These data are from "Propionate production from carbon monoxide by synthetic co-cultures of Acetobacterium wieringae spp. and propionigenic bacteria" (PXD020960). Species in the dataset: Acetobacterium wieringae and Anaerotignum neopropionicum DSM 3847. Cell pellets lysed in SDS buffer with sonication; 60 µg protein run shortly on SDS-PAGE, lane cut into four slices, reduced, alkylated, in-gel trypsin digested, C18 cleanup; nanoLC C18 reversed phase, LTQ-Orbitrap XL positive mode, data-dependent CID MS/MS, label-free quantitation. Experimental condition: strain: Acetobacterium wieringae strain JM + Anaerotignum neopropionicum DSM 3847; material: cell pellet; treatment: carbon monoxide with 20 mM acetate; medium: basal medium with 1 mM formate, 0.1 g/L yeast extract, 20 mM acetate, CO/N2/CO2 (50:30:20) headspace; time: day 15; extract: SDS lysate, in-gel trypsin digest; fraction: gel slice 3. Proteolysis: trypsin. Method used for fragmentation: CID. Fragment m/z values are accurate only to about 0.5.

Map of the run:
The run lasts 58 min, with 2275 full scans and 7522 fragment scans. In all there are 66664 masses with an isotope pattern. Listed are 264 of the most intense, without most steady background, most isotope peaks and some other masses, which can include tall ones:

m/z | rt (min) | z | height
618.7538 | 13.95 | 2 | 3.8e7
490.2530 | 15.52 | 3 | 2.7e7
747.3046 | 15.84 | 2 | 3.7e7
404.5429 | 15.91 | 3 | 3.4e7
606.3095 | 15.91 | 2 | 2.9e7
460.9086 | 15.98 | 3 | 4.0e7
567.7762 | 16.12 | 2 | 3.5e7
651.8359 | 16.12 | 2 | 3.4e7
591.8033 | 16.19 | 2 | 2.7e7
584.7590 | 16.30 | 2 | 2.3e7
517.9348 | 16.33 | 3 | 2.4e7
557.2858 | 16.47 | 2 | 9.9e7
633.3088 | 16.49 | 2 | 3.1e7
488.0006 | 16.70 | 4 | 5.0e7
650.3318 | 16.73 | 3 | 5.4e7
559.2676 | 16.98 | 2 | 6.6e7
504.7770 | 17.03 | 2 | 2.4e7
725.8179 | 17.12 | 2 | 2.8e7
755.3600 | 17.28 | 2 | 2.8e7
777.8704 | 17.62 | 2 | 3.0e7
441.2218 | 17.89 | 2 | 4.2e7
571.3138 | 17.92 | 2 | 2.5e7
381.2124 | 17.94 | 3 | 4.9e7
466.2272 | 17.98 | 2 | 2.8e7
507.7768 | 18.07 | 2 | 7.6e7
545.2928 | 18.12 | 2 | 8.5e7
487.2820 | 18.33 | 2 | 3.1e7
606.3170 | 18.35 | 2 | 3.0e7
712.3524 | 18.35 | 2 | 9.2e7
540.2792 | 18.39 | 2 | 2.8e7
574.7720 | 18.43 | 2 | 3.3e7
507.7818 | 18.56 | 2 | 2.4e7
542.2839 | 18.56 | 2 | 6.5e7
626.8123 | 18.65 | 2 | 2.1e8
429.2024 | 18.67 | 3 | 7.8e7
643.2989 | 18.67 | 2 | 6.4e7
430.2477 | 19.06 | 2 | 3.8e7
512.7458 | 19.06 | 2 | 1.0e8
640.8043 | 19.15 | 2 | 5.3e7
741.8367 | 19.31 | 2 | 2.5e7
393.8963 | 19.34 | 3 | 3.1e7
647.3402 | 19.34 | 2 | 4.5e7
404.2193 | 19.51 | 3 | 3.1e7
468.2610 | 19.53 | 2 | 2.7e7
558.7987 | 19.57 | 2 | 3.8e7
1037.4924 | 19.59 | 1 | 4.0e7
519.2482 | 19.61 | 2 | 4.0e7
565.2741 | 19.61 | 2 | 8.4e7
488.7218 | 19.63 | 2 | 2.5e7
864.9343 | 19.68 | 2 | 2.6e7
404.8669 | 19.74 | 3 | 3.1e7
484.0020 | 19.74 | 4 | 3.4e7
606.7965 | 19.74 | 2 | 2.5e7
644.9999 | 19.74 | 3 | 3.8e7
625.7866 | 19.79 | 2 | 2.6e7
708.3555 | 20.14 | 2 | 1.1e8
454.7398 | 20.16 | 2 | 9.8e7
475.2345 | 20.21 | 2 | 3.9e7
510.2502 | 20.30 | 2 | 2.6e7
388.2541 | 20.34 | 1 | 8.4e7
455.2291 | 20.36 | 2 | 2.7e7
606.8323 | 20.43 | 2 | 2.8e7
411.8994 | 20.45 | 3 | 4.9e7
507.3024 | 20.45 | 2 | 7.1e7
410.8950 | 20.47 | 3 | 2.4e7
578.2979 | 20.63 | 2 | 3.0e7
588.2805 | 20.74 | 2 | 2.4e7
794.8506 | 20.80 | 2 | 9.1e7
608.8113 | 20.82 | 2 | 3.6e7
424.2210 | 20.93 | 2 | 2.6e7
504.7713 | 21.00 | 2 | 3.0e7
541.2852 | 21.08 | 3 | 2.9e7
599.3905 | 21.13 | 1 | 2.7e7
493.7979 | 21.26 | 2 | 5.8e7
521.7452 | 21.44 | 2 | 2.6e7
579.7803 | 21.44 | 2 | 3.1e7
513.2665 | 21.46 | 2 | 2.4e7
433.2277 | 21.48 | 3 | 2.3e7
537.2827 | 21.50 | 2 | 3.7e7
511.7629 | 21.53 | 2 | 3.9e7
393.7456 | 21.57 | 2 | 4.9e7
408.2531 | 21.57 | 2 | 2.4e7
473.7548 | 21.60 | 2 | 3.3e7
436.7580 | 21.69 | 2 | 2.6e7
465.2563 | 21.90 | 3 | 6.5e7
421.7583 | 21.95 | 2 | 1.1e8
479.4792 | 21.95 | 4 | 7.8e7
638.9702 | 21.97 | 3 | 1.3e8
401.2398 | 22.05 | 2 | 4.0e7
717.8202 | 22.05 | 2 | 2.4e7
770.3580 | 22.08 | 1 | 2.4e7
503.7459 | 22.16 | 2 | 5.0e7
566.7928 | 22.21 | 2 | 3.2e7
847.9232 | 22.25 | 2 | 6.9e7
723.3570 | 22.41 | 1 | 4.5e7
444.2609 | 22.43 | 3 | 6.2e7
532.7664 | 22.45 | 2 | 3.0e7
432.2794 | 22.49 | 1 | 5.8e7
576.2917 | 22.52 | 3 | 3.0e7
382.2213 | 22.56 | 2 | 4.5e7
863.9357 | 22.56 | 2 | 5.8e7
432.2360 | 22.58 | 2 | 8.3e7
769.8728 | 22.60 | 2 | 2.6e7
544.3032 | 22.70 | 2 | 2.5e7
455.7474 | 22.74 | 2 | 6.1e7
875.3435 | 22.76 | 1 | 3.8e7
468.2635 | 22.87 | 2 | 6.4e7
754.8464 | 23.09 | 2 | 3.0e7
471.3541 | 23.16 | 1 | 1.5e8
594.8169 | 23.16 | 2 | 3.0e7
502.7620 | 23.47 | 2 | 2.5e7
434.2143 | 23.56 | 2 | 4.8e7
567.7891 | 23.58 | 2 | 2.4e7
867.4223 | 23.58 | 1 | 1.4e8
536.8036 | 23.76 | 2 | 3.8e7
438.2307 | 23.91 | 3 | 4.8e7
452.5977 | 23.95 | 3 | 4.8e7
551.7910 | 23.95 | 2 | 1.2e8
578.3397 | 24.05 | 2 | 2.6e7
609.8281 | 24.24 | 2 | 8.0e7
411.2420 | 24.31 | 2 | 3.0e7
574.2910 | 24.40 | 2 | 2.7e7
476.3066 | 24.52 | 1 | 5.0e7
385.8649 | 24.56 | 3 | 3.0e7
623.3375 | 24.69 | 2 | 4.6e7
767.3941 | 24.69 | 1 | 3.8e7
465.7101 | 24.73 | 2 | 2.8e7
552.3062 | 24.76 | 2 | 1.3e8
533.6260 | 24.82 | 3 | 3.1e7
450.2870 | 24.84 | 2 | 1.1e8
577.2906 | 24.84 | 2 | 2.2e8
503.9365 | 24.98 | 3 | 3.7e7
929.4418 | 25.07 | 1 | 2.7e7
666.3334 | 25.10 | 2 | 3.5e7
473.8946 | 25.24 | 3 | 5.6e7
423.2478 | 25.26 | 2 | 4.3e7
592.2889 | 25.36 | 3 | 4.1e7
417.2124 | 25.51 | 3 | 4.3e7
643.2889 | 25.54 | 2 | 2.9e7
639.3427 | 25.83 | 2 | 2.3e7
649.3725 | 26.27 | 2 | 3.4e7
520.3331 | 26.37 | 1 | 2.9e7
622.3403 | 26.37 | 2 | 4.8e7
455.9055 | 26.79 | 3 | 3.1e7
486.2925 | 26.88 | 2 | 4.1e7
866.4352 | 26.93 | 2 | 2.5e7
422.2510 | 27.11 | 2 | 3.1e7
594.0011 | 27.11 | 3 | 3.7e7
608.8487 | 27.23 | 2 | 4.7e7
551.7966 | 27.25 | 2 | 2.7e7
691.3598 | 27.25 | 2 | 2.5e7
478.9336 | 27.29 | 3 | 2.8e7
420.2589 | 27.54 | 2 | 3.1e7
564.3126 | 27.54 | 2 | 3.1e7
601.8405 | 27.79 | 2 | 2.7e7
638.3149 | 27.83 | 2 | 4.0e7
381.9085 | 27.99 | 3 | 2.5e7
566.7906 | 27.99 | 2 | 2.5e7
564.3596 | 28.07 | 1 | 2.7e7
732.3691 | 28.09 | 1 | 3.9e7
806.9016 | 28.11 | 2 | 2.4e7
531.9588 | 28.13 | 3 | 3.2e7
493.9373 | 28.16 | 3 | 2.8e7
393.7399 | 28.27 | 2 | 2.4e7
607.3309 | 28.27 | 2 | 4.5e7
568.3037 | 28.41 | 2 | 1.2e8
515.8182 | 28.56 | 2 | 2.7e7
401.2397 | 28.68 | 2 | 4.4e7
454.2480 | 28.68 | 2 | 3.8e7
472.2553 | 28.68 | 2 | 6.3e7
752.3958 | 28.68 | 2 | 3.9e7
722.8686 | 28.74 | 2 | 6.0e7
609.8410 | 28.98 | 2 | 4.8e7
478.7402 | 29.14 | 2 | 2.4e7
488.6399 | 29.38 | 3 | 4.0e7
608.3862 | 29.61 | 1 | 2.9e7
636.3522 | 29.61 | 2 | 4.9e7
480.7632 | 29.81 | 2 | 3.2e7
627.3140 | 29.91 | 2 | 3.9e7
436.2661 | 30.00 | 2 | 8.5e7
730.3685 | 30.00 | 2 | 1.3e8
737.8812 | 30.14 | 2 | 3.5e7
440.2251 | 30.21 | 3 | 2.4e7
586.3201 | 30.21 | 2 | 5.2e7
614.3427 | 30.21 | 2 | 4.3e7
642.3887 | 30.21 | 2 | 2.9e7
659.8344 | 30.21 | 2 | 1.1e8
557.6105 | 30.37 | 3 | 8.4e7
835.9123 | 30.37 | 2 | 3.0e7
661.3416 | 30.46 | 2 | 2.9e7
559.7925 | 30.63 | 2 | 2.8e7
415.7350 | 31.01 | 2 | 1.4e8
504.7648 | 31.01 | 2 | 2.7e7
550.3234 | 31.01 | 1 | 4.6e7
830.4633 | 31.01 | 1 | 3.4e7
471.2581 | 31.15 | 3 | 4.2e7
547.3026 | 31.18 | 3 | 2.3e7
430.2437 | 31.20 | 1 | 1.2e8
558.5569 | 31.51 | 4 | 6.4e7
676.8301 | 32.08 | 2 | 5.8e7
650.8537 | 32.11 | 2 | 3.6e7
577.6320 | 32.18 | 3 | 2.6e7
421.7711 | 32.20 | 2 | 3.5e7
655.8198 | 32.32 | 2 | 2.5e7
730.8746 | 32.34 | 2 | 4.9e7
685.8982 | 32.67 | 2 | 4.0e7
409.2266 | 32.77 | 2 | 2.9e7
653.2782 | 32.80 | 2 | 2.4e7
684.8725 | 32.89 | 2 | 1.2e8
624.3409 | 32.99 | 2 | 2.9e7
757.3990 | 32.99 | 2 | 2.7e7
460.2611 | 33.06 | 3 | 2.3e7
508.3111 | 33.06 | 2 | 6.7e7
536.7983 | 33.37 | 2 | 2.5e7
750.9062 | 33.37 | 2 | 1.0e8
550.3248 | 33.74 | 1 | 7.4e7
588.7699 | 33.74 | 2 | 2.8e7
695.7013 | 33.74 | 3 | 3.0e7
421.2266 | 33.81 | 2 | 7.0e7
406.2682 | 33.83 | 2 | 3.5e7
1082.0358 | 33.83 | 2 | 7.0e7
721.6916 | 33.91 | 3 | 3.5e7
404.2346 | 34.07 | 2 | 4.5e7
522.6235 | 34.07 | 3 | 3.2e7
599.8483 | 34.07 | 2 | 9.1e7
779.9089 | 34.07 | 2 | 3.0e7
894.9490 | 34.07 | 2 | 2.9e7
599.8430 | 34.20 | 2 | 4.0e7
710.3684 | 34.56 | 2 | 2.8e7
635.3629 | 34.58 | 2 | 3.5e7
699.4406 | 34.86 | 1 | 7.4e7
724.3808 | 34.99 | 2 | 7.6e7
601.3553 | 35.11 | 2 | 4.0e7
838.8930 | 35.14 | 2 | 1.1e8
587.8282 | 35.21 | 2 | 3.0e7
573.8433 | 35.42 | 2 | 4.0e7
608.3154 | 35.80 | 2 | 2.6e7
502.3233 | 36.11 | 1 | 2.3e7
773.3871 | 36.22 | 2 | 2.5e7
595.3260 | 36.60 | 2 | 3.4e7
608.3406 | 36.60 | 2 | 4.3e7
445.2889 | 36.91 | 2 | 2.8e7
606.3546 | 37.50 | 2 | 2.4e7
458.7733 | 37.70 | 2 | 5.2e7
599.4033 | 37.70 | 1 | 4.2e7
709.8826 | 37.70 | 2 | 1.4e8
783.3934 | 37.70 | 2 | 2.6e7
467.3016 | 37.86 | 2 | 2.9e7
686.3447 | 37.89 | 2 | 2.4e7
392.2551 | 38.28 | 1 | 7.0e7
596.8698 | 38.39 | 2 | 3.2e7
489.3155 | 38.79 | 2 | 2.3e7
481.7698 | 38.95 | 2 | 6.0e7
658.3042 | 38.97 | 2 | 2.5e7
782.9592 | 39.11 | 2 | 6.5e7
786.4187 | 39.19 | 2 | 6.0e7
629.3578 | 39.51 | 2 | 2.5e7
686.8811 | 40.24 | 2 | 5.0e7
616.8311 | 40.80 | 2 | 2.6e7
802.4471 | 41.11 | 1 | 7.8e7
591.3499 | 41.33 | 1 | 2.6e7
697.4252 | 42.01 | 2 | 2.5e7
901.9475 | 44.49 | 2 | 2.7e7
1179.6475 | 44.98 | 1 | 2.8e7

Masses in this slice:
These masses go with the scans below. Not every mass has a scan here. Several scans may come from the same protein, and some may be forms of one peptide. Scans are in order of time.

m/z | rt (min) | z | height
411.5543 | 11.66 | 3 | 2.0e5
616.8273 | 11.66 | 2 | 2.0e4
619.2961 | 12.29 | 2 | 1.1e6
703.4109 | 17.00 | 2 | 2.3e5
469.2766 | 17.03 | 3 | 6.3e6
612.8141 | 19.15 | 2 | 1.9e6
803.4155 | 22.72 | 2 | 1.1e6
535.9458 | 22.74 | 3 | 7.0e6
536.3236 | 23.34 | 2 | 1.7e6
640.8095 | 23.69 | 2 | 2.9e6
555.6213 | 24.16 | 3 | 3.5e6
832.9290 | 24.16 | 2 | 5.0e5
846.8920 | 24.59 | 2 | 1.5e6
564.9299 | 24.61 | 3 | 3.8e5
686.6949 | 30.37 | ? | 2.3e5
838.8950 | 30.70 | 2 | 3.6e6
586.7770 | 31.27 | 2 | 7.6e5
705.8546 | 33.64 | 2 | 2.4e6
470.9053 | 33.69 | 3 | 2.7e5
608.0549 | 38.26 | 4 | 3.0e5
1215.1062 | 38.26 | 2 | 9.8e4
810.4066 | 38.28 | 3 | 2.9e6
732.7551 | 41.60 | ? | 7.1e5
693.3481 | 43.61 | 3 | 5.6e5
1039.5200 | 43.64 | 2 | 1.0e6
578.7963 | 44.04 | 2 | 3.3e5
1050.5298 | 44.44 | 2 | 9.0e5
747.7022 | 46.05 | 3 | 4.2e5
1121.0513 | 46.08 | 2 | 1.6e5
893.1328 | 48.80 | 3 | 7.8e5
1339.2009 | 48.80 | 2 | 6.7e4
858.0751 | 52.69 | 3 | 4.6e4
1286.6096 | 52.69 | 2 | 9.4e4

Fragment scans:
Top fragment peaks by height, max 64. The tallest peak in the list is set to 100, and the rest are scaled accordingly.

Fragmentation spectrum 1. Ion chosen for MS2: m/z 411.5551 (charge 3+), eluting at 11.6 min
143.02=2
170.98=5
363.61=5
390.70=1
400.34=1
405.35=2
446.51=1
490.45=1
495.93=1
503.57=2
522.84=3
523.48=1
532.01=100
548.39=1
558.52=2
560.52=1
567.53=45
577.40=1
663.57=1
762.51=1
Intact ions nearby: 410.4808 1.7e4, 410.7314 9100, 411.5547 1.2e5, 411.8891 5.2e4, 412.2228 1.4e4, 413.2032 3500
Proposed peptide: VAGDKVDASGVSK - secure, 99%
From: Large ribosomal subunit protein uL3 (rplC, A0A136WCQ9, Anaerotignum neopropionicum)
Assigned peaks: 143.02 (a2), 170.98 (b2), 522.84 (y11-H2O++), 532.01 (y11++), 548.39 (y6), 567.53 (y12++), 762.51 (y8)

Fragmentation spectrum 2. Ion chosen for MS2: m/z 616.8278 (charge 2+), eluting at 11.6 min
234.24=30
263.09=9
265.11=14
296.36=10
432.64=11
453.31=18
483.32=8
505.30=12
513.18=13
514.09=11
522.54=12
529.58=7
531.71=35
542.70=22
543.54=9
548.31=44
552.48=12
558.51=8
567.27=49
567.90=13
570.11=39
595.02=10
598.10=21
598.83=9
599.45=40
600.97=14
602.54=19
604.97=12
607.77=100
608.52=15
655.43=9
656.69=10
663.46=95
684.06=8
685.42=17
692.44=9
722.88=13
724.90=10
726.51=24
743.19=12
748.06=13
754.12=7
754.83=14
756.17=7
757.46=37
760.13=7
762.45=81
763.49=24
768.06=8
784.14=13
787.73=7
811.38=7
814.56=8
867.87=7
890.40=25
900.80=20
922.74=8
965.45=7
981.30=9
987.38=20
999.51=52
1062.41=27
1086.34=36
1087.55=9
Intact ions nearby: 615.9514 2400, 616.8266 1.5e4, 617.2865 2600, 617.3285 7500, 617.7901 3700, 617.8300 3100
Same neutral mass as scan 1, in a different charge state and at about the same time. Recurring here: that scan's y6, y8, y11++ and y12++.
Proposed peptide: VAGDKVDASGVSK - secure, 99%
From: Large ribosomal subunit protein uL3 (rplC, A0A136WCQ9, Anaerotignum neopropionicum)
Assigned peaks: 234.24 (y2), 453.31 (b5-H2O), 531.71 (y11++), 548.31 (y6), 567.27 (y12++), 570.11 (b6), 607.77 (prec-H2O++), 663.46 (y7), 685.42 (b7), 756.17 (b8), 762.45 (y8), 763.49 (y8 iso1), 890.40 (y9), 999.51 (b11), 1062.41 (y11), 1086.34 (b12)

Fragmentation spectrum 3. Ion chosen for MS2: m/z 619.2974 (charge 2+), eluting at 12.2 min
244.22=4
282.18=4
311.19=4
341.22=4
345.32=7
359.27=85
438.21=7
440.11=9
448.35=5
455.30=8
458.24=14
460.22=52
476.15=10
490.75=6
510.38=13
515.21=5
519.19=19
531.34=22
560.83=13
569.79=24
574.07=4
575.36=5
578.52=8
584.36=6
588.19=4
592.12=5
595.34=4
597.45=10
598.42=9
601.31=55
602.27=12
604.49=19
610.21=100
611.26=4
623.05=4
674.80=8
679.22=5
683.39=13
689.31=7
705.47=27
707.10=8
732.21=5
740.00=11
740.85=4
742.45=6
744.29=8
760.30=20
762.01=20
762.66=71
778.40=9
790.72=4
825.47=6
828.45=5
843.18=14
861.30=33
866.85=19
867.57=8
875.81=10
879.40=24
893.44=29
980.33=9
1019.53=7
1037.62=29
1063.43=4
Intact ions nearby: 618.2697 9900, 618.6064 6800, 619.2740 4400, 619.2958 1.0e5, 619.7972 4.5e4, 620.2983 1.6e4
Proposed peptide: VTGSMGSSATPSR - secure, 99%
From: Large ribosomal subunit protein uL3 (rplC, A0A136WCQ9, Anaerotignum neopropionicum)
Assigned peaks: 244.22 (y2-H2O), 341.22 (y3-H2O), 345.32 (b4), 359.27 (y3), 448.35 (a5), 458.24 (b5-H2O), 460.22 (y4), 476.15 (b5), 490.75 (y10++), 515.21 (b6-H2O), 519.19 (y11++), 531.34 (y5), 569.79 (y12++), 601.31 (y6-NH3), 610.21 (prec-H2O++), 689.31 (b8-H2O), 705.47 (y7), 760.30 (b9-H2O), 762.66 (y8), 778.40 (b9), 861.30 (b10-H2O), 879.40 (b10), 893.44 (y9), 980.33 (y10), 1019.53 (y11-H2O), 1037.62 (y11), 1063.43 (b12)

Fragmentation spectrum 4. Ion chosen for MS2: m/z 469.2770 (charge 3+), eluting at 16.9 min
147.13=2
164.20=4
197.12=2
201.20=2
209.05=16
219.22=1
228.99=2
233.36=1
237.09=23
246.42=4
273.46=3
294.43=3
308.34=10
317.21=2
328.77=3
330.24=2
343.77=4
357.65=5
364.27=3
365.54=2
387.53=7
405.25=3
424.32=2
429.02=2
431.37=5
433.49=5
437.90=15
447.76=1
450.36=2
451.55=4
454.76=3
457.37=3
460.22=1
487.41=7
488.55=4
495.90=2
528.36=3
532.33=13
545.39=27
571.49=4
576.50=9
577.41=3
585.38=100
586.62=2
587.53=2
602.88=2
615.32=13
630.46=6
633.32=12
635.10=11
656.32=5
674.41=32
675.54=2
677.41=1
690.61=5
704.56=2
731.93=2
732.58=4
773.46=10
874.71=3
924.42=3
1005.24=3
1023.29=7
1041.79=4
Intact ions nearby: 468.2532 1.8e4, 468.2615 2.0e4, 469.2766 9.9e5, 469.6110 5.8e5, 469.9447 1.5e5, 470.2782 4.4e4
Proposed peptide: HVPVVTVEGNKVK - secure, 99%
From: Desulfoferrodoxin (dfx_1, A0A136WI22, Anaerotignum neopropionicum)
Assigned peaks: 147.13 (y1), 209.05 (a2), 237.09 (b2), 308.34 (b6-H2O++), 405.25 (a4), 431.37 (b8++), 437.90 (y8++), 487.41 (y9++), 532.33 (b5), 545.39 (y5), 576.50 (y11-H2O++), 585.38 (y11++), 615.32 (b6-H2O), 630.46 (b12++), 633.32 (b6), 635.10 (y12++), 674.41 (y6), 675.54 (y6 iso1), 732.58 (b7), 773.46 (y7)

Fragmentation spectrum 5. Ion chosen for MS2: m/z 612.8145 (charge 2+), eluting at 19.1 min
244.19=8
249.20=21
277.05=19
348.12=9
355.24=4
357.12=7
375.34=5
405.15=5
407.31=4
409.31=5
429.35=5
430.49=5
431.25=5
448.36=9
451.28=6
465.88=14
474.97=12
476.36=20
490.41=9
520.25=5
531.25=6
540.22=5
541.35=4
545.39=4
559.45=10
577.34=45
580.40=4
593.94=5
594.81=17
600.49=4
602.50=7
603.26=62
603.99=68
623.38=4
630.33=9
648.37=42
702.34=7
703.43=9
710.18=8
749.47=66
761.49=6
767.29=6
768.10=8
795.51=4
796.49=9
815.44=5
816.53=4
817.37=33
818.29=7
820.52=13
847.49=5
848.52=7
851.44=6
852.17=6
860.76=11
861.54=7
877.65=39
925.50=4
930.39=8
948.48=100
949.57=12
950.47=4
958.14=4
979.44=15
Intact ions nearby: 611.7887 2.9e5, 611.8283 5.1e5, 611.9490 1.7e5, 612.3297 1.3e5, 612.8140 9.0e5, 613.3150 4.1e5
Proposed peptide: YLAGATASDVTR - secure, 99%
From: Acyl-CoA dehydrogenase (acdA_2, A0A136WB49, Anaerotignum neopropionicum)
Assigned peaks: 249.20 (a2), 277.05 (b2), 348.12 (b3), 405.15 (b4), 448.36 (a5), 465.88 (y10-H2O++), 474.97 (y10++), 476.36 (b5), 490.41 (y4), 559.45 (b6-H2O or y5-H2O), 577.34 (y5 or b6), 603.99 (prec-H2O++), 630.33 (b7-H2O or y6-H2O), 648.37 (y6), 749.47 (y7), 820.52 (y8), 877.65 (y9), 948.48 (y10)

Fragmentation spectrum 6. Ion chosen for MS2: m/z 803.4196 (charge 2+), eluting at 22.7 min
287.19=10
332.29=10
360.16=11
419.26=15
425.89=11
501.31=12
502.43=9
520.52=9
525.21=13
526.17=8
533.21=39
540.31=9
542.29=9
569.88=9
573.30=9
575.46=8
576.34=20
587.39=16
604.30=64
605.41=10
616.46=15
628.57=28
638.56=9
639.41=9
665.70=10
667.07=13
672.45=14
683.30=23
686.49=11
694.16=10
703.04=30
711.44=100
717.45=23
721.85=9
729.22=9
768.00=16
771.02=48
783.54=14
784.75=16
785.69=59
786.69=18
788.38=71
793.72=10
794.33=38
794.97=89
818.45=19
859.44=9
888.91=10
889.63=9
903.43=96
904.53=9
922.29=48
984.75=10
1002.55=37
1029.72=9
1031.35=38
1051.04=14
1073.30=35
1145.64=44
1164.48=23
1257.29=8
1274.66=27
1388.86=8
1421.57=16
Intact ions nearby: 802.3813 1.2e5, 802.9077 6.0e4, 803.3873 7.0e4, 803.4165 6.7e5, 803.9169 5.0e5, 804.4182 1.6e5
Proposed peptide: ALFENKDALANSNAK - secure, 99%
From: NMT1/THI5 like protein (CLNEO_06100, A0A136WJ87, Anaerotignum neopropionicum)
Assigned peaks: 332.29 (b3 or y3), 419.26 (y4), 533.21 (y5), 573.30 (y11++), 604.30 (y6), 605.41 (y6 iso1), 711.44 (y13++), 717.45 (y7), 768.00 (y14++), 788.38 (y8), 794.33 (prec-H2O++), 818.45 (b7), 903.43 (y9), 904.53 (y9 iso1), 1002.55 (b9), 1031.35 (y10), 1145.64 (y11), 1274.66 (y12 or b12), 1421.57 (y13)

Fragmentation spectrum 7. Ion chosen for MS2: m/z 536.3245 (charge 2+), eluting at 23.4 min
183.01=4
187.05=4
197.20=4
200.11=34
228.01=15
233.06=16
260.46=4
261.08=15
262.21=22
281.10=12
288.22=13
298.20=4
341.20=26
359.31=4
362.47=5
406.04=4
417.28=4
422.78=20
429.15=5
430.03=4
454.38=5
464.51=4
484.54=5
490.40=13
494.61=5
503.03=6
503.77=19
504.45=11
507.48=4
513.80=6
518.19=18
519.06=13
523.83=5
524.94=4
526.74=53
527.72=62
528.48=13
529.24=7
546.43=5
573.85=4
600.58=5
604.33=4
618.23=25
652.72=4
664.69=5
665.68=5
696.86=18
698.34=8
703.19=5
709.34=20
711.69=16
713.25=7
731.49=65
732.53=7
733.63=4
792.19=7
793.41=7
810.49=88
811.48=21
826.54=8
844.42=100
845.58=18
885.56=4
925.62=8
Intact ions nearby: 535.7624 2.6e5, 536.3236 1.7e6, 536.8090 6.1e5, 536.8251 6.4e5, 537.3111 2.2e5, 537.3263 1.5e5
Proposed peptide: NIILKVEDK - probable, 90%
From: Desulfoferrodoxin (dfx_1, A0A136WI22, Anaerotignum neopropionicum)
Assigned peaks: 200.11 (a2), 228.01 (b2), 262.21 (y2), 341.20 (b3), 422.78 (y7++), 454.38 (b4), 490.40 (y4), 527.72 (prec-H2O++), 618.23 (y5), 731.49 (y6), 732.53 (y6 iso1), 793.41 (b7-NH3), 810.49 (b7), 811.48 (b7 iso1), 826.54 (y7-H2O), 844.42 (y7), 845.58 (y7 iso1), 925.62 (b8)

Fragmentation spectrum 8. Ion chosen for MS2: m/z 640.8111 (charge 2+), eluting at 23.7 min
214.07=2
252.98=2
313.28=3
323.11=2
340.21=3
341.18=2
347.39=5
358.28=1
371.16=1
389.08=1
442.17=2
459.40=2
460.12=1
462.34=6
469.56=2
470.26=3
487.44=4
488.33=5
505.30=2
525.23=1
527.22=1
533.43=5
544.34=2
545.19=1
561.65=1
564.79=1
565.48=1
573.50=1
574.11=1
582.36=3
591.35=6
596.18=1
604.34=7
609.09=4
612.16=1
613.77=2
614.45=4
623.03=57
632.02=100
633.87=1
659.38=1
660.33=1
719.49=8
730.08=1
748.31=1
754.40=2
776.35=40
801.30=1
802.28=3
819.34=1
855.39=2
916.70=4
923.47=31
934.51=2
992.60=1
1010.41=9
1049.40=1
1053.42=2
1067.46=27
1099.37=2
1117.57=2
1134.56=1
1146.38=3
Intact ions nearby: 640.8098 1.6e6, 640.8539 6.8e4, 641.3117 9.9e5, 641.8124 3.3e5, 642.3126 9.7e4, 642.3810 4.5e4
Proposed peptide: VNGSFGDAADSIK - secure, 99%
From: NMT1/THI5 like protein (CLNEO_06100, A0A136WJ87, Anaerotignum neopropionicum)
Assigned peaks: 252.98 (b3-H2O), 340.21 (b4-H2O), 347.39 (y3), 462.34 (y4), 487.44 (b5-H2O), 488.33 (b5-NH3), 505.30 (b5), 533.43 (y5), 544.34 (b6-H2O), 582.36 (y12-H2O++), 591.35 (y12++), 604.34 (y6), 632.02 (prec-H2O++), 719.49 (y7), 776.35 (y8), 802.28 (b9-NH3), 923.47 (y9), 934.51 (b10), 1010.41 (y10), 1067.46 (y11)

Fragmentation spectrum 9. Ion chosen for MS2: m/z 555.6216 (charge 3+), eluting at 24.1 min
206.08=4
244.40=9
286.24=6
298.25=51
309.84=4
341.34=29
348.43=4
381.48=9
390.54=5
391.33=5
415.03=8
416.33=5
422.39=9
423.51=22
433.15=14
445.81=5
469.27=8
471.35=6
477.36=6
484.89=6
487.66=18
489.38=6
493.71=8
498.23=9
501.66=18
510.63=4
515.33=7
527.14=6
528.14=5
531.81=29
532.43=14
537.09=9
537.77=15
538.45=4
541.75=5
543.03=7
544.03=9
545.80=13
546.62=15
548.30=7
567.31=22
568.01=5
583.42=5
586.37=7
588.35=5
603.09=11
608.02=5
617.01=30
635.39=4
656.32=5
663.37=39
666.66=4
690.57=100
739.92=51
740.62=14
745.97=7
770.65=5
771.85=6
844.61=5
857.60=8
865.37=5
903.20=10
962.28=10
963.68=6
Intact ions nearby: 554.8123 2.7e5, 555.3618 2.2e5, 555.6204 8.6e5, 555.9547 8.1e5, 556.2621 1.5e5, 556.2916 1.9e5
Relative to scan 1, the neutral mass is about 432.20 Da heavier. The peaks in common include scan 1's y6, y11++ and y12++. Shifted by that mass: that scan's b2 to 603.09 (b6 here).
Proposed peptide: ADVFVAGDKVDASGVSK - secure, 99%
From: Large ribosomal subunit protein uL3 (rplC, A0A136WCQ9, Anaerotignum neopropionicum)
Assigned peaks: 381.48 (y8++), 415.03 (b4-H2O), 433.15 (b4), 445.81 (y9++), 501.66 (b10++), 531.81 (y11++), 548.30 (y6), 567.31 (y12++), 603.09 (b6), 617.01 (y13++), 663.37 (y7), 666.66 (b14++), 690.57 (y14++), 739.92 (y15++), 903.20 (b9)

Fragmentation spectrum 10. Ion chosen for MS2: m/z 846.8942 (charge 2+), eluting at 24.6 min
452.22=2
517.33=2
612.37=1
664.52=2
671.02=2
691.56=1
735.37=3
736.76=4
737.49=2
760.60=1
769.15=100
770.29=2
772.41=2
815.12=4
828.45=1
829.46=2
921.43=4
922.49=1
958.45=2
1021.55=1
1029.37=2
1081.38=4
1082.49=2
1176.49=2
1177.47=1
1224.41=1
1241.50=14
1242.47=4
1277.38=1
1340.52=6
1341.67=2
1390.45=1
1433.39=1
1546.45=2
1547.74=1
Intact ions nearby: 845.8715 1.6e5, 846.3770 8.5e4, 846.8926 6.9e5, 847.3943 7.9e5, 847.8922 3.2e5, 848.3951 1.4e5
Proposed peptide: GVPVVC[Carbamidomethyl]C[Carbamidomethyl]GEAM[Oxidation]QELK - secure, 99%
From: Desulfoferrodoxin (dfx_1, A0A136WI22, Anaerotignum neopropionicum)
Assigned peaks: 517.33 (y4), 664.52 (y5), 735.37 (y6), 769.15 (y13++), 921.43 (y8), 922.49 (y8 iso1), 958.45 (b9), 1081.38 (y9), 1082.49 (y9 iso1), 1176.49 (b11), 1177.47 (b11 iso1), 1241.50 (y10), 1242.47 (y10 iso1), 1340.52 (y11), 1341.67 (y11 iso1), 1546.45 (b14)

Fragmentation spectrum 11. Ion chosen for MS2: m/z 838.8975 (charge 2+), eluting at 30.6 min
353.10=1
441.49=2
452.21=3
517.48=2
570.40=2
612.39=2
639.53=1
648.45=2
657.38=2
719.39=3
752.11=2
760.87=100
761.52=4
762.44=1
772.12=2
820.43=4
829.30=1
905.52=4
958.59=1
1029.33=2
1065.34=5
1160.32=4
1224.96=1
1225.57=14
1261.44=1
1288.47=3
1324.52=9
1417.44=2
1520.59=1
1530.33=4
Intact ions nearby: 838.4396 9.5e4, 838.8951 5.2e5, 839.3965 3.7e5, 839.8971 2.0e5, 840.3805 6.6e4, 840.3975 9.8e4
Compared with scan 10, this peptide measures about 15.99 Da lighter. Moved by the same mass: scan 10's b11 to 1160.32, y5 to 648.45, y6 to 719.39, y8 to 905.52, y9 to 1065.34.
Proposed peptide: GVPVVC[Carbamidomethyl]C[Carbamidomethyl]GEAMQELK - secure, 99%
From: Desulfoferrodoxin (dfx_1, A0A136WI22, Anaerotignum neopropionicum)
Assigned peaks: 353.10 (b4), 452.21 (b5), 648.45 (y5), 719.39 (y6), 760.87 (y13++), 829.30 (b8), 905.52 (y8), 1029.33 (b10), 1065.34 (y9), 1160.32 (b11), 1225.57 (y10), 1288.47 (b12), 1324.52 (y11), 1417.44 (b13)

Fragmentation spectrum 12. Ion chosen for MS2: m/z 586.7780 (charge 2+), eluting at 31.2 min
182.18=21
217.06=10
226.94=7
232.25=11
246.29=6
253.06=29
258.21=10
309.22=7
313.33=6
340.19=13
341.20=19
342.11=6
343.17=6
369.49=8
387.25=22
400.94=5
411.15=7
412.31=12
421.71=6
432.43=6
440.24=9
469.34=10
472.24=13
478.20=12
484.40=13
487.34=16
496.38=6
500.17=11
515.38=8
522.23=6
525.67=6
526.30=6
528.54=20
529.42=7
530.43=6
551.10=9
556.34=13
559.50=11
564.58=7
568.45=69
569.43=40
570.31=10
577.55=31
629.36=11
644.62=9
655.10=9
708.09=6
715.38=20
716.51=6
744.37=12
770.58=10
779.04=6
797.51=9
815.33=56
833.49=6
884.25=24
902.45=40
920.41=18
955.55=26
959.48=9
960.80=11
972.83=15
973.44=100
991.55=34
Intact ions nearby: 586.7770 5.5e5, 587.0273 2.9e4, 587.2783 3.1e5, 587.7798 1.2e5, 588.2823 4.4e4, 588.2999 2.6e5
Proposed peptide: EFKLEDASAY - secure, 99%
From: Large ribosomal subunit protein uL3 (rplC, A0A136WCQ9, Anaerotignum neopropionicum)
Assigned peaks: 182.18 (y1), 253.06 (y2), 340.19 (y3), 387.25 (b3-H2O), 411.15 (y4), 522.23 (y9++), 526.30 (y5), 577.55 (prec-H2O++), 629.36 (b5-H2O), 655.10 (y6), 744.37 (b6-H2O), 815.33 (b7-H2O), 833.49 (b7), 902.45 (b8-H2O), 920.41 (b8), 973.44 (b9-H2O), 991.55 (b9)

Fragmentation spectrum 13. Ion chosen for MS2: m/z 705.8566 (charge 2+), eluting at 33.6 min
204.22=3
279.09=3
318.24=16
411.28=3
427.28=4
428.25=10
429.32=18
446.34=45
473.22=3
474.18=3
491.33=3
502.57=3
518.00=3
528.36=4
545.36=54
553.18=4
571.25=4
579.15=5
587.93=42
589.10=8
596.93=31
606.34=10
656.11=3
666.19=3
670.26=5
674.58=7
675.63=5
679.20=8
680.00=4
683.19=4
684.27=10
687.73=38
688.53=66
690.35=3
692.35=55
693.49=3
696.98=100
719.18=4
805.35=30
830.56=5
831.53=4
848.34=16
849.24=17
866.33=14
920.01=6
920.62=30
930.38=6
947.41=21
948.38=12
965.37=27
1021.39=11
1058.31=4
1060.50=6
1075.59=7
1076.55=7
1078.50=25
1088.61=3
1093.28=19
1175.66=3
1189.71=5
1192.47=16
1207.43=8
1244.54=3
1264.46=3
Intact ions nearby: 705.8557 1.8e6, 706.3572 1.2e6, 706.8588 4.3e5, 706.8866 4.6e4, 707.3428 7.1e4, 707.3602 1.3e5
Proposed peptide: AFNGTDLFVQNGK - secure, 99%
From: NMT1/THI5 like protein (CLNEO_06100, A0A136WJ87, Anaerotignum neopropionicum)
Assigned peaks: 204.22 (y2), 318.24 (y3), 428.25 (y4-H2O), 446.34 (y4), 473.22 (b5-H2O), 491.33 (b5), 528.36 (y5-NH3), 545.36 (y5), 596.93 (y11++), 606.34 (b6), 670.26 (y12++), 692.35 (y6), 693.49 (y6 iso1), 696.98 (prec-H2O++), 719.18 (b7), 805.35 (y7), 848.34 (b8-H2O), 849.24 (b8-NH3), 866.33 (b8), 920.62 (y8), 947.41 (b9-H2O), 965.37 (b9), 1021.39 (y9), 1060.50 (y10-H2O), 1075.59 (b10-H2O), 1078.50 (y10), 1093.28 (b10), 1175.66 (y11-NH3), 1189.71 (b11-H2O), 1192.47 (y11), 1207.43 (b11), 1264.46 (b12)

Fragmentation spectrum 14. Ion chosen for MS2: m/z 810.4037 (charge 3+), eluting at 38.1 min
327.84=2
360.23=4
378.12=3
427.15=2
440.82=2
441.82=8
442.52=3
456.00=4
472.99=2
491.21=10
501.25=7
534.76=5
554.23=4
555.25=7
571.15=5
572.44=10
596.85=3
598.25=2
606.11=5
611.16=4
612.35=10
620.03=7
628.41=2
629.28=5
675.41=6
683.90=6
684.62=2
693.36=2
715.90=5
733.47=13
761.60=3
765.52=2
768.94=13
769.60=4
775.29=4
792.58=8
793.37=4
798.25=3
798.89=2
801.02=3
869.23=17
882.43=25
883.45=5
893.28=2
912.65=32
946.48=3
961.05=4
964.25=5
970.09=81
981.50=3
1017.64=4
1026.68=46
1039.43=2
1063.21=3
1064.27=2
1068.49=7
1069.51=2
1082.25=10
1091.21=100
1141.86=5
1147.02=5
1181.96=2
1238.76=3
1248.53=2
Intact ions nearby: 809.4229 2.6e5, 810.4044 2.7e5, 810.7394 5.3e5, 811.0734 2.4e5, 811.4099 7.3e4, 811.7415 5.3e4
Proposed peptide: FTELDSEAAVQGISVPFHPGAEK - secure, 99%
From: NMT1/THI5 like protein (CLNEO_06100, A0A136WJ87, Anaerotignum neopropionicum)
Assigned peaks: 360.23 (b3-H2O), 378.12 (b3), 441.82 (y8++), 491.21 (b4), 501.25 (y5), 606.11 (b5), 620.03 (y12++), 683.90 (y13++), 693.36 (b6), 733.47 (y14++), 768.94 (y15++), 869.23 (y17++), 882.43 (y8), 883.45 (y8 iso1), 893.28 (b8), 912.65 (y18++), 946.48 (b9-H2O), 970.09 (y19++), 981.50 (y9), 1026.68 (y20++), 1068.49 (y10), 1069.51 (y10 iso1), 1082.25 (y21-H2O++), 1091.21 (y21++), 1238.76 (y12), 1248.53 (b12)

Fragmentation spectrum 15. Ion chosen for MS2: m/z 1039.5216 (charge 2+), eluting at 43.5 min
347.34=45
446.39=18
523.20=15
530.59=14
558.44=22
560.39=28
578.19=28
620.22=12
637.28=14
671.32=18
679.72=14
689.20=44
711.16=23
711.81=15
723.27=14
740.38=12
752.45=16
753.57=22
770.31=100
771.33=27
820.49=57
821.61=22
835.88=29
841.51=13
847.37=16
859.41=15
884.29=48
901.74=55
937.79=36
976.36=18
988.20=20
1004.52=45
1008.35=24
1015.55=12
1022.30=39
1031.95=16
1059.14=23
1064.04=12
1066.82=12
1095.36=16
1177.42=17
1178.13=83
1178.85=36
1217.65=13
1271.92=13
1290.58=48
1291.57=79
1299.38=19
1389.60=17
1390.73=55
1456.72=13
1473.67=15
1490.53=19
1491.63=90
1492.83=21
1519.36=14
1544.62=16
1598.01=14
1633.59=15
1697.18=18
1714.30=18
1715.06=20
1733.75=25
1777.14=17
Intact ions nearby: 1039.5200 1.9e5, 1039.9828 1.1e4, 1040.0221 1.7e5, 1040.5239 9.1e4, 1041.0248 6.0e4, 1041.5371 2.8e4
Proposed peptide: AVGGTMATVLNNEMENVSLK - secure, 99%
From: NMT1/THI5 like protein (CLNEO_06100, A0A136WJ87, Anaerotignum neopropionicum)
Assigned peaks: 347.34 (y3), 446.39 (y4), 560.39 (y5), 671.32 (b8-H2O or y6-H2O), 689.20 (b8 or y6), 770.31 (b9-H2O), 771.33 (b9-H2O iso1), 820.49 (y7), 821.61 (y7 iso1), 901.74 (b10), 1015.55 (b11), 1177.42 (y10), 1290.58 (y11), 1389.60 (b14 or y12), 1473.67 (y13-NH3)

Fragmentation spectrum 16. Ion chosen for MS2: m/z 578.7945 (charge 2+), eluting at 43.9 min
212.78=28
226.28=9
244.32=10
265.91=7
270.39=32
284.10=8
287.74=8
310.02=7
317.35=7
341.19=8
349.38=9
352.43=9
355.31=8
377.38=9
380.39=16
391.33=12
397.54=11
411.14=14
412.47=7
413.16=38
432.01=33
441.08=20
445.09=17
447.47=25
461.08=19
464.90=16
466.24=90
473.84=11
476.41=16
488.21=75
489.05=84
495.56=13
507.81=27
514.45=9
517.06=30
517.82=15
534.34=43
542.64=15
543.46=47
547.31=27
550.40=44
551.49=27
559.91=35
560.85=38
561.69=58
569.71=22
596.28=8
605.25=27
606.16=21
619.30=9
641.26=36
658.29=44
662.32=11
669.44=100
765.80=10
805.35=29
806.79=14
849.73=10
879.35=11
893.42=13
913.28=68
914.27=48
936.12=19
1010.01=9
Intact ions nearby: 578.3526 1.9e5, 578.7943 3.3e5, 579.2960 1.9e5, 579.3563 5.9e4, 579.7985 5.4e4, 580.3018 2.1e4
Proposed peptide: FGFM[Oxidation]GIPFPK - secure, 99%
From: Acyl-CoA dehydrogenase (acdA_2, A0A136WB49, Anaerotignum neopropionicum)
Assigned peaks: 488.21 (y4), 569.71 (prec-H2O++), 658.29 (y6), 805.35 (y7), 913.28 (b8), 914.27 (b8 iso1)

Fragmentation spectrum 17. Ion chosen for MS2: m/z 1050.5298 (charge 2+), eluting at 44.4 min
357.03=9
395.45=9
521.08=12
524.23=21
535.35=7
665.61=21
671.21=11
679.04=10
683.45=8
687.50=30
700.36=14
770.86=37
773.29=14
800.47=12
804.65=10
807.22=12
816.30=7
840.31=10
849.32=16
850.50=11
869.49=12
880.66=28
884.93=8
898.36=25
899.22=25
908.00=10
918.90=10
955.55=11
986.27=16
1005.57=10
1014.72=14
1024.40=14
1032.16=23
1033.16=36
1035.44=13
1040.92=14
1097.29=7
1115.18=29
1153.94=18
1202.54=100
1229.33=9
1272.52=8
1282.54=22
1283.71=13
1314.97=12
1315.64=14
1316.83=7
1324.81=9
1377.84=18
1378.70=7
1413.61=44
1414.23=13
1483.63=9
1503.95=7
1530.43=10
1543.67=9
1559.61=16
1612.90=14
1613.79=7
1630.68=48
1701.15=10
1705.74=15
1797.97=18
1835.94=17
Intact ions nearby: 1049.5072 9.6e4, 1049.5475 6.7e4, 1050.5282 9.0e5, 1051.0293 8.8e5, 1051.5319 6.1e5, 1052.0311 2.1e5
Proposed peptide: ATLIASNNLSEDAIYEFTK - secure, 99%
From: NMT1/THI5 like protein (CLNEO_06100, A0A136WJ87, Anaerotignum neopropionicum)
Assigned peaks: 524.23 (y4), 671.21 (b7), 800.47 (y6), 816.30 (y14++), 898.36 (b9), 908.00 (y16++), 986.27 (y8), 1202.54 (y10), 1229.33 (b12), 1272.52 (a13), 1282.54 (b13-H2O), 1283.71 (b13-H2O iso1), 1315.64 (y11), 1316.83 (y11 iso1), 1413.61 (b14), 1543.67 (y13), 1559.61 (b15-NH3), 1630.68 (y14), 1705.74 (b16)

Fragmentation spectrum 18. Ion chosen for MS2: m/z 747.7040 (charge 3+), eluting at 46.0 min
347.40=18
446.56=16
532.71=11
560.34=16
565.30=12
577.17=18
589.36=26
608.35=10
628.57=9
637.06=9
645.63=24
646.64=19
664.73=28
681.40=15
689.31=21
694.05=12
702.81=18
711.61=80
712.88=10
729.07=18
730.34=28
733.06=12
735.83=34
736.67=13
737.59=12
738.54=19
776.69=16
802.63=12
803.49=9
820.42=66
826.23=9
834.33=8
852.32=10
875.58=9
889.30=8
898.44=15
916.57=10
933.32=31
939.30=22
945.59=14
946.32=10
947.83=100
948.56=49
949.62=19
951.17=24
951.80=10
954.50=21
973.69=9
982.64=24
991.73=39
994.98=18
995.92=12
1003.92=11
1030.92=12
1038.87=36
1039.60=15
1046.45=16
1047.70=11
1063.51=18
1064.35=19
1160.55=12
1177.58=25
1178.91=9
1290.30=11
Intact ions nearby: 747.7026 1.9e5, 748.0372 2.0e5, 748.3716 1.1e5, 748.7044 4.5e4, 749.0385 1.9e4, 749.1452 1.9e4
Against scan 15, this peptide measures about 163.06 Da heavier. Shared peaks include scan 15's y5, y7 and y10. Shifted by that mass: that scan's b10 to 1064.35 (b11 here).
Proposed peptide: YAVGGTMATVLNNEMENVSLK - secure, 99%
From: NMT1/THI5 like protein (CLNEO_06100, A0A136WJ87, Anaerotignum neopropionicum)
Assigned peaks: 560.34 (y5), 589.36 (y10++), 689.31 (y6), 711.61 (b14++), 820.42 (y7), 834.33 (b9-H2O), 852.32 (b9), 898.44 (b17++), 933.32 (b10-H2O), 947.83 (b18++), 954.50 (y18++), 982.64 (b19-H2O++), 991.73 (b19++), 1003.92 (y19++), 1039.60 (y20++), 1046.45 (y9-NH3 or b11-H2O), 1063.51 (y9), 1064.35 (b11), 1160.55 (b12-H2O or y10-NH3), 1177.58 (y10)

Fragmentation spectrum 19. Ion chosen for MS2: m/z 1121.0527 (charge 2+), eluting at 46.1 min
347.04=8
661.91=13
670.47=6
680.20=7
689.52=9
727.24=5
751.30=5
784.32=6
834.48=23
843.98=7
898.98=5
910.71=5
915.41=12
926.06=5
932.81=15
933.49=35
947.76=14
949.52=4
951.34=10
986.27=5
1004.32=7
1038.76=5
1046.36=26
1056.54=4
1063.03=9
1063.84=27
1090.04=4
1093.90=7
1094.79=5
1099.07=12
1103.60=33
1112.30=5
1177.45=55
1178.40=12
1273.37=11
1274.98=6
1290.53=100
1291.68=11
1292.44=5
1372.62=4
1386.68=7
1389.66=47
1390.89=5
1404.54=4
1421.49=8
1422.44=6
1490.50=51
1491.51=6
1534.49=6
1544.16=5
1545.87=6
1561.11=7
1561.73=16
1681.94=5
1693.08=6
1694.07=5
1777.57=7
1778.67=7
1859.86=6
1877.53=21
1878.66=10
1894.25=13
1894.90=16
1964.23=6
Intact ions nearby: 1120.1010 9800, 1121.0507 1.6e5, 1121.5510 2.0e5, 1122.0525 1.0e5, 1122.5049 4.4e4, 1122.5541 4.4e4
Relative to scan 15, the neutral mass is about 163.06 Da heavier. The peaks in common include that scan's y3, y10 and y11.
Proposed peptide: YAVGGTMATVLNNEMENVSLK - secure, 99%
From: NMT1/THI5 like protein (CLNEO_06100, A0A136WJ87, Anaerotignum neopropionicum)
Assigned peaks: 347.04 (y3), 680.20 (b7), 689.52 (y6), 751.30 (b8), 834.48 (b9-H2O), 926.06 (y17++), 933.49 (b10-H2O), 949.52 (y8), 951.34 (b10), 1046.36 (b11-H2O or y9-NH3), 1177.45 (y10), 1290.53 (y11), 1291.68 (y11 iso1), 1372.62 (y12-NH3), 1389.66 (y12), 1404.54 (b14-NH3), 1421.49 (b14), 1422.44 (b14 iso1), 1490.50 (y13), 1491.51 (y13 iso1), 1534.49 (b15-H2O), 1561.73 (y14), 1777.57 (b17-H2O), 1894.90 (b18)

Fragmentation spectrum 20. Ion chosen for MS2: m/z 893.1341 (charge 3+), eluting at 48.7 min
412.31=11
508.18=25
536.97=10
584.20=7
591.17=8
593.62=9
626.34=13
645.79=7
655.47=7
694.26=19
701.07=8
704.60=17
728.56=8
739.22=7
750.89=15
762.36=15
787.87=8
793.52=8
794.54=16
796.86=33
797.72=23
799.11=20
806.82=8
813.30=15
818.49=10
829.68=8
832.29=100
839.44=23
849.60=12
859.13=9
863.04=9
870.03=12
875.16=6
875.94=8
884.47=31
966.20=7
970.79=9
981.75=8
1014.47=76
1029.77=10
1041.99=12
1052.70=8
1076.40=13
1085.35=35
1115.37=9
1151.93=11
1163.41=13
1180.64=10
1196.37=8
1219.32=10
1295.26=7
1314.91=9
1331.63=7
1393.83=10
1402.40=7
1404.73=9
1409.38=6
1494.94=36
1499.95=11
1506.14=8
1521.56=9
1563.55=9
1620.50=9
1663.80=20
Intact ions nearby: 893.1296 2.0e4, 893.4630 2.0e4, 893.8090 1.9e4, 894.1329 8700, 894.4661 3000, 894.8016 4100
Proposed peptide: SAIAGVYDETC[Carbamidomethyl]QIIAAPGITSIADLK - uncertain, 60%
From: NMT1/THI5 like protein (CLNEO_06100, A0A136WJ87, Anaerotignum neopropionicum), if the peptide is right
Assigned peaks: 584.20 (b11++), 626.34 (y13-H2O++), 704.60 (b13++), 787.87 (b15-H2O++), 796.86 (b15++), 832.29 (b16++), 966.20 (b19++), 1014.47 (y10), 1085.35 (y11), 1151.93 (b23++), 1521.56 (b14), 1663.80 (b16)

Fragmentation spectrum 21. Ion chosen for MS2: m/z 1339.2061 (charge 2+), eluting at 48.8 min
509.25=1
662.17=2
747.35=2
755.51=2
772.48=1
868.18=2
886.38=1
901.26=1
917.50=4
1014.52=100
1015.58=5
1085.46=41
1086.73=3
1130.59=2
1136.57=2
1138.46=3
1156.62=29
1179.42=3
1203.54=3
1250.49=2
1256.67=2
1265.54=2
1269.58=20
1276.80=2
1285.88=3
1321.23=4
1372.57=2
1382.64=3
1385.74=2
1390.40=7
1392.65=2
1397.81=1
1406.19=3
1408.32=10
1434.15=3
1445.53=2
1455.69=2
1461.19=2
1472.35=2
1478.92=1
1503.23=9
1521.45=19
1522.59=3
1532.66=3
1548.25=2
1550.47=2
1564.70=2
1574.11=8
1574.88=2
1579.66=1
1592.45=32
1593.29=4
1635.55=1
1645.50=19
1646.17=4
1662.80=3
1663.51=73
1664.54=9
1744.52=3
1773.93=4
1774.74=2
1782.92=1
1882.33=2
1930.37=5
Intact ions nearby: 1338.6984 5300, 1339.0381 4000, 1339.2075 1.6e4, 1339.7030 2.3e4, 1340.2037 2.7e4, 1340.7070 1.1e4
Proposed peptide: SAIAGVYDETC[Carbamidomethyl]QIIAAPGITSIADLK - probable, 90%
From: NMT1/THI5 like protein (CLNEO_06100, A0A136WJ87, Anaerotignum neopropionicum)
Assigned peaks: 662.17 (b7), 747.35 (y7), 917.50 (y9), 1014.52 (y10), 1015.58 (y10 iso1), 1085.46 (y11), 1138.46 (y12-H2O), 1156.62 (y12), 1203.54 (y23++), 1269.58 (y13), 1382.64 (y14), 1390.40 (b13-H2O), 1408.32 (b13), 1521.45 (b14), 1522.59 (b14 iso1), 1592.45 (b15), 1593.29 (b15 iso1), 1645.50 (b16-H2O), 1663.51 (b16), 1664.54 (b16 iso1)

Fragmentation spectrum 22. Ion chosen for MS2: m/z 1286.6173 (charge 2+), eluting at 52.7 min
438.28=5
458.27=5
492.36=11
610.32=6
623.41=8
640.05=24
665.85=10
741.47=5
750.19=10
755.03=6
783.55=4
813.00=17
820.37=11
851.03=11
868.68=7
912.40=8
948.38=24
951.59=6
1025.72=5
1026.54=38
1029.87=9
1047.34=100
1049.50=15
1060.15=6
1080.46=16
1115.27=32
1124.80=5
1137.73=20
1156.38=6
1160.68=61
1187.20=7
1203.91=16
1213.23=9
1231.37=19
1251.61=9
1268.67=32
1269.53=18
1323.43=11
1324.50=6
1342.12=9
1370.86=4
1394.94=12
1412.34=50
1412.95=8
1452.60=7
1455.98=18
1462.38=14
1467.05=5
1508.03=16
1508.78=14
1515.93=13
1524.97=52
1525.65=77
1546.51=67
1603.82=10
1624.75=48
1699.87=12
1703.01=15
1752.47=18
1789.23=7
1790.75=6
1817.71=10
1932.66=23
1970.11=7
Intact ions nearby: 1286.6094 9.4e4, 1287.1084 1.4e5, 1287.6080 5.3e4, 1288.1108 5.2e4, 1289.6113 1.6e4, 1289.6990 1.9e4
Proposed peptide: ANILDIDDGVSDIAIVQNDVM[Oxidation]YY - probable, 90%
From: NMT1/THI5 like protein (CLNEO_06100, A0A136WJ87, Anaerotignum neopropionicum)
Assigned peaks: 492.36 (y3), 623.41 (b6-NH3), 640.05 (b6), 820.37 (y6), 948.38 (y7), 1026.54 (b10), 1047.34 (y8), 1160.68 (y9), 1231.37 (y10), 1323.43 (b13-H2O), 1412.34 (b14), 1525.65 (b15), 1546.51 (y13), 1624.75 (b16), 1817.71 (y16), 1932.66 (y17)

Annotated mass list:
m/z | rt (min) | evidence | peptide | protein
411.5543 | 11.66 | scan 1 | VAGDKVDASGVSK | rplC
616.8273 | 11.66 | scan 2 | VAGDKVDASGVSK | rplC
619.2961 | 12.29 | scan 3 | VTGSMGSSATPSR | rplC
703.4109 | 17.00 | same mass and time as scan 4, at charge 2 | HVPVVTVEGNKVK | Desulfoferrodoxin (A0A136WI22)
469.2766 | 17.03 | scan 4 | HVPVVTVEGNKVK | Desulfoferrodoxin (A0A136WI22)
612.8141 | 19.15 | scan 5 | YLAGATASDVTR | Acyl-CoA dehydrogenase (A0A136WB49)
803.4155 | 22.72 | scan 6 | ALFENKDALANSNAK | NMT1/THI5 like protein (A0A136WJ87)
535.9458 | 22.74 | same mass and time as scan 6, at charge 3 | ALFENKDALANSNAK | NMT1/THI5 like protein (A0A136WJ87)
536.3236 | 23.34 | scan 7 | NIILKVEDK | Desulfoferrodoxin (A0A136WI22)
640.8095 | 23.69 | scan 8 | VNGSFGDAADSIK | NMT1/THI5 like protein (A0A136WJ87)
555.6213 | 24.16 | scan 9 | ADVFVAGDKVDASGVSK | rplC
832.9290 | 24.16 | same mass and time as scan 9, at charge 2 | ADVFVAGDKVDASGVSK | rplC
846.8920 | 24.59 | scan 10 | GVPVVC[Carbamidomethyl]C[Carbamidomethyl]GEAM[Oxidation]QELK | Desulfoferrodoxin (A0A136WI22)
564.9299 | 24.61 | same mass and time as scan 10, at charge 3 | GVPVVC[Carbamidomethyl]C[Carbamidomethyl]GEAM[Oxidation]QELK | Desulfoferrodoxin (A0A136WI22)
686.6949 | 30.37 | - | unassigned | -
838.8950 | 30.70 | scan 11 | GVPVVC[Carbamidomethyl]C[Carbamidomethyl]GEAMQELK | Desulfoferrodoxin (A0A136WI22)
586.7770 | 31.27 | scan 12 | EFKLEDASAY | rplC
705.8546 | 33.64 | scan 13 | AFNGTDLFVQNGK | NMT1/THI5 like protein (A0A136WJ87)
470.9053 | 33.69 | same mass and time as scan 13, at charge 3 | AFNGTDLFVQNGK | NMT1/THI5 like protein (A0A136WJ87)
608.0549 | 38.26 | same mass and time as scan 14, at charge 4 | FTELDSEAAVQGISVPFHPGAEK | NMT1/THI5 like protein (A0A136WJ87)
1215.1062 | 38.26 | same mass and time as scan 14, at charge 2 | FTELDSEAAVQGISVPFHPGAEK | NMT1/THI5 like protein (A0A136WJ87)
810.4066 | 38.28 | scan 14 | FTELDSEAAVQGISVPFHPGAEK | NMT1/THI5 like protein (A0A136WJ87)
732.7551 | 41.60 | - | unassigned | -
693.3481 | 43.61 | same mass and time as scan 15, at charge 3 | AVGGTMATVLNNEMENVSLK | NMT1/THI5 like protein (A0A136WJ87)
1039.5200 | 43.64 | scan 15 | AVGGTMATVLNNEMENVSLK | NMT1/THI5 like protein (A0A136WJ87)
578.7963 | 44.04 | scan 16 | FGFM[Oxidation]GIPFPK | Acyl-CoA dehydrogenase (A0A136WB49)
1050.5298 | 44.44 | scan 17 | ATLIASNNLSEDAIYEFTK | NMT1/THI5 like protein (A0A136WJ87)
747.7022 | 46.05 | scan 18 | YAVGGTMATVLNNEMENVSLK | NMT1/THI5 like protein (A0A136WJ87)
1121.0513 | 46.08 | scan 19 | YAVGGTMATVLNNEMENVSLK | NMT1/THI5 like protein (A0A136WJ87)
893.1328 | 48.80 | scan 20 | SAIAGVYDETC[Carbamidomethyl]QIIAAPGITSIADLK (uncertain) | NMT1/THI5 like protein (A0A136WJ87), if the peptide is right
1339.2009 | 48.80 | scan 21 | SAIAGVYDETC[Carbamidomethyl]QIIAAPGITSIADLK | NMT1/THI5 like protein (A0A136WJ87)
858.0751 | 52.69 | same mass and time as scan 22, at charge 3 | ANILDIDDGVSDIAIVQNDVM[Oxidation]YY | NMT1/THI5 like protein (A0A136WJ87)
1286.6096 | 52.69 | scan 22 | ANILDIDDGVSDIAIVQNDVM[Oxidation]YY | NMT1/THI5 like protein (A0A136WJ87)

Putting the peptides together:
- Scans 1, 2, 3, 9 and 12: 4 peptides of Large ribosomal subunit protein uL3 (rplC, A0A136WCQ9, Anaerotignum neopropionicum). These scans cover residues 82-91, 99-115 and 142-154 of its 209 residues.
- Scans 4, 7, 10 and 11: 3 peptides of Desulfoferrodoxin (dfx_1, A0A136WI22, Anaerotignum neopropionicum). These scans cover residues 13-36 and 47-59 of its 126 residues.
- Scans 5 and 16: 2 peptides of Acyl-CoA dehydrogenase (acdA_2, A0A136WB49, Anaerotignum neopropionicum). These scans cover residues 48-57 and 321-332 of its 380 residues.
- Scans 6, 8, 13, 14, 15, 17, 18, 19, 21 and 22: 9 peptides of NMT1/THI5 like protein (CLNEO_06100, A0A136WJ87, Anaerotignum neopropionicum). These scans cover residues 57-77, 86-121, 126-151, 186-198 and 269-325 of its 334 residues. Scan 20 may belong here too.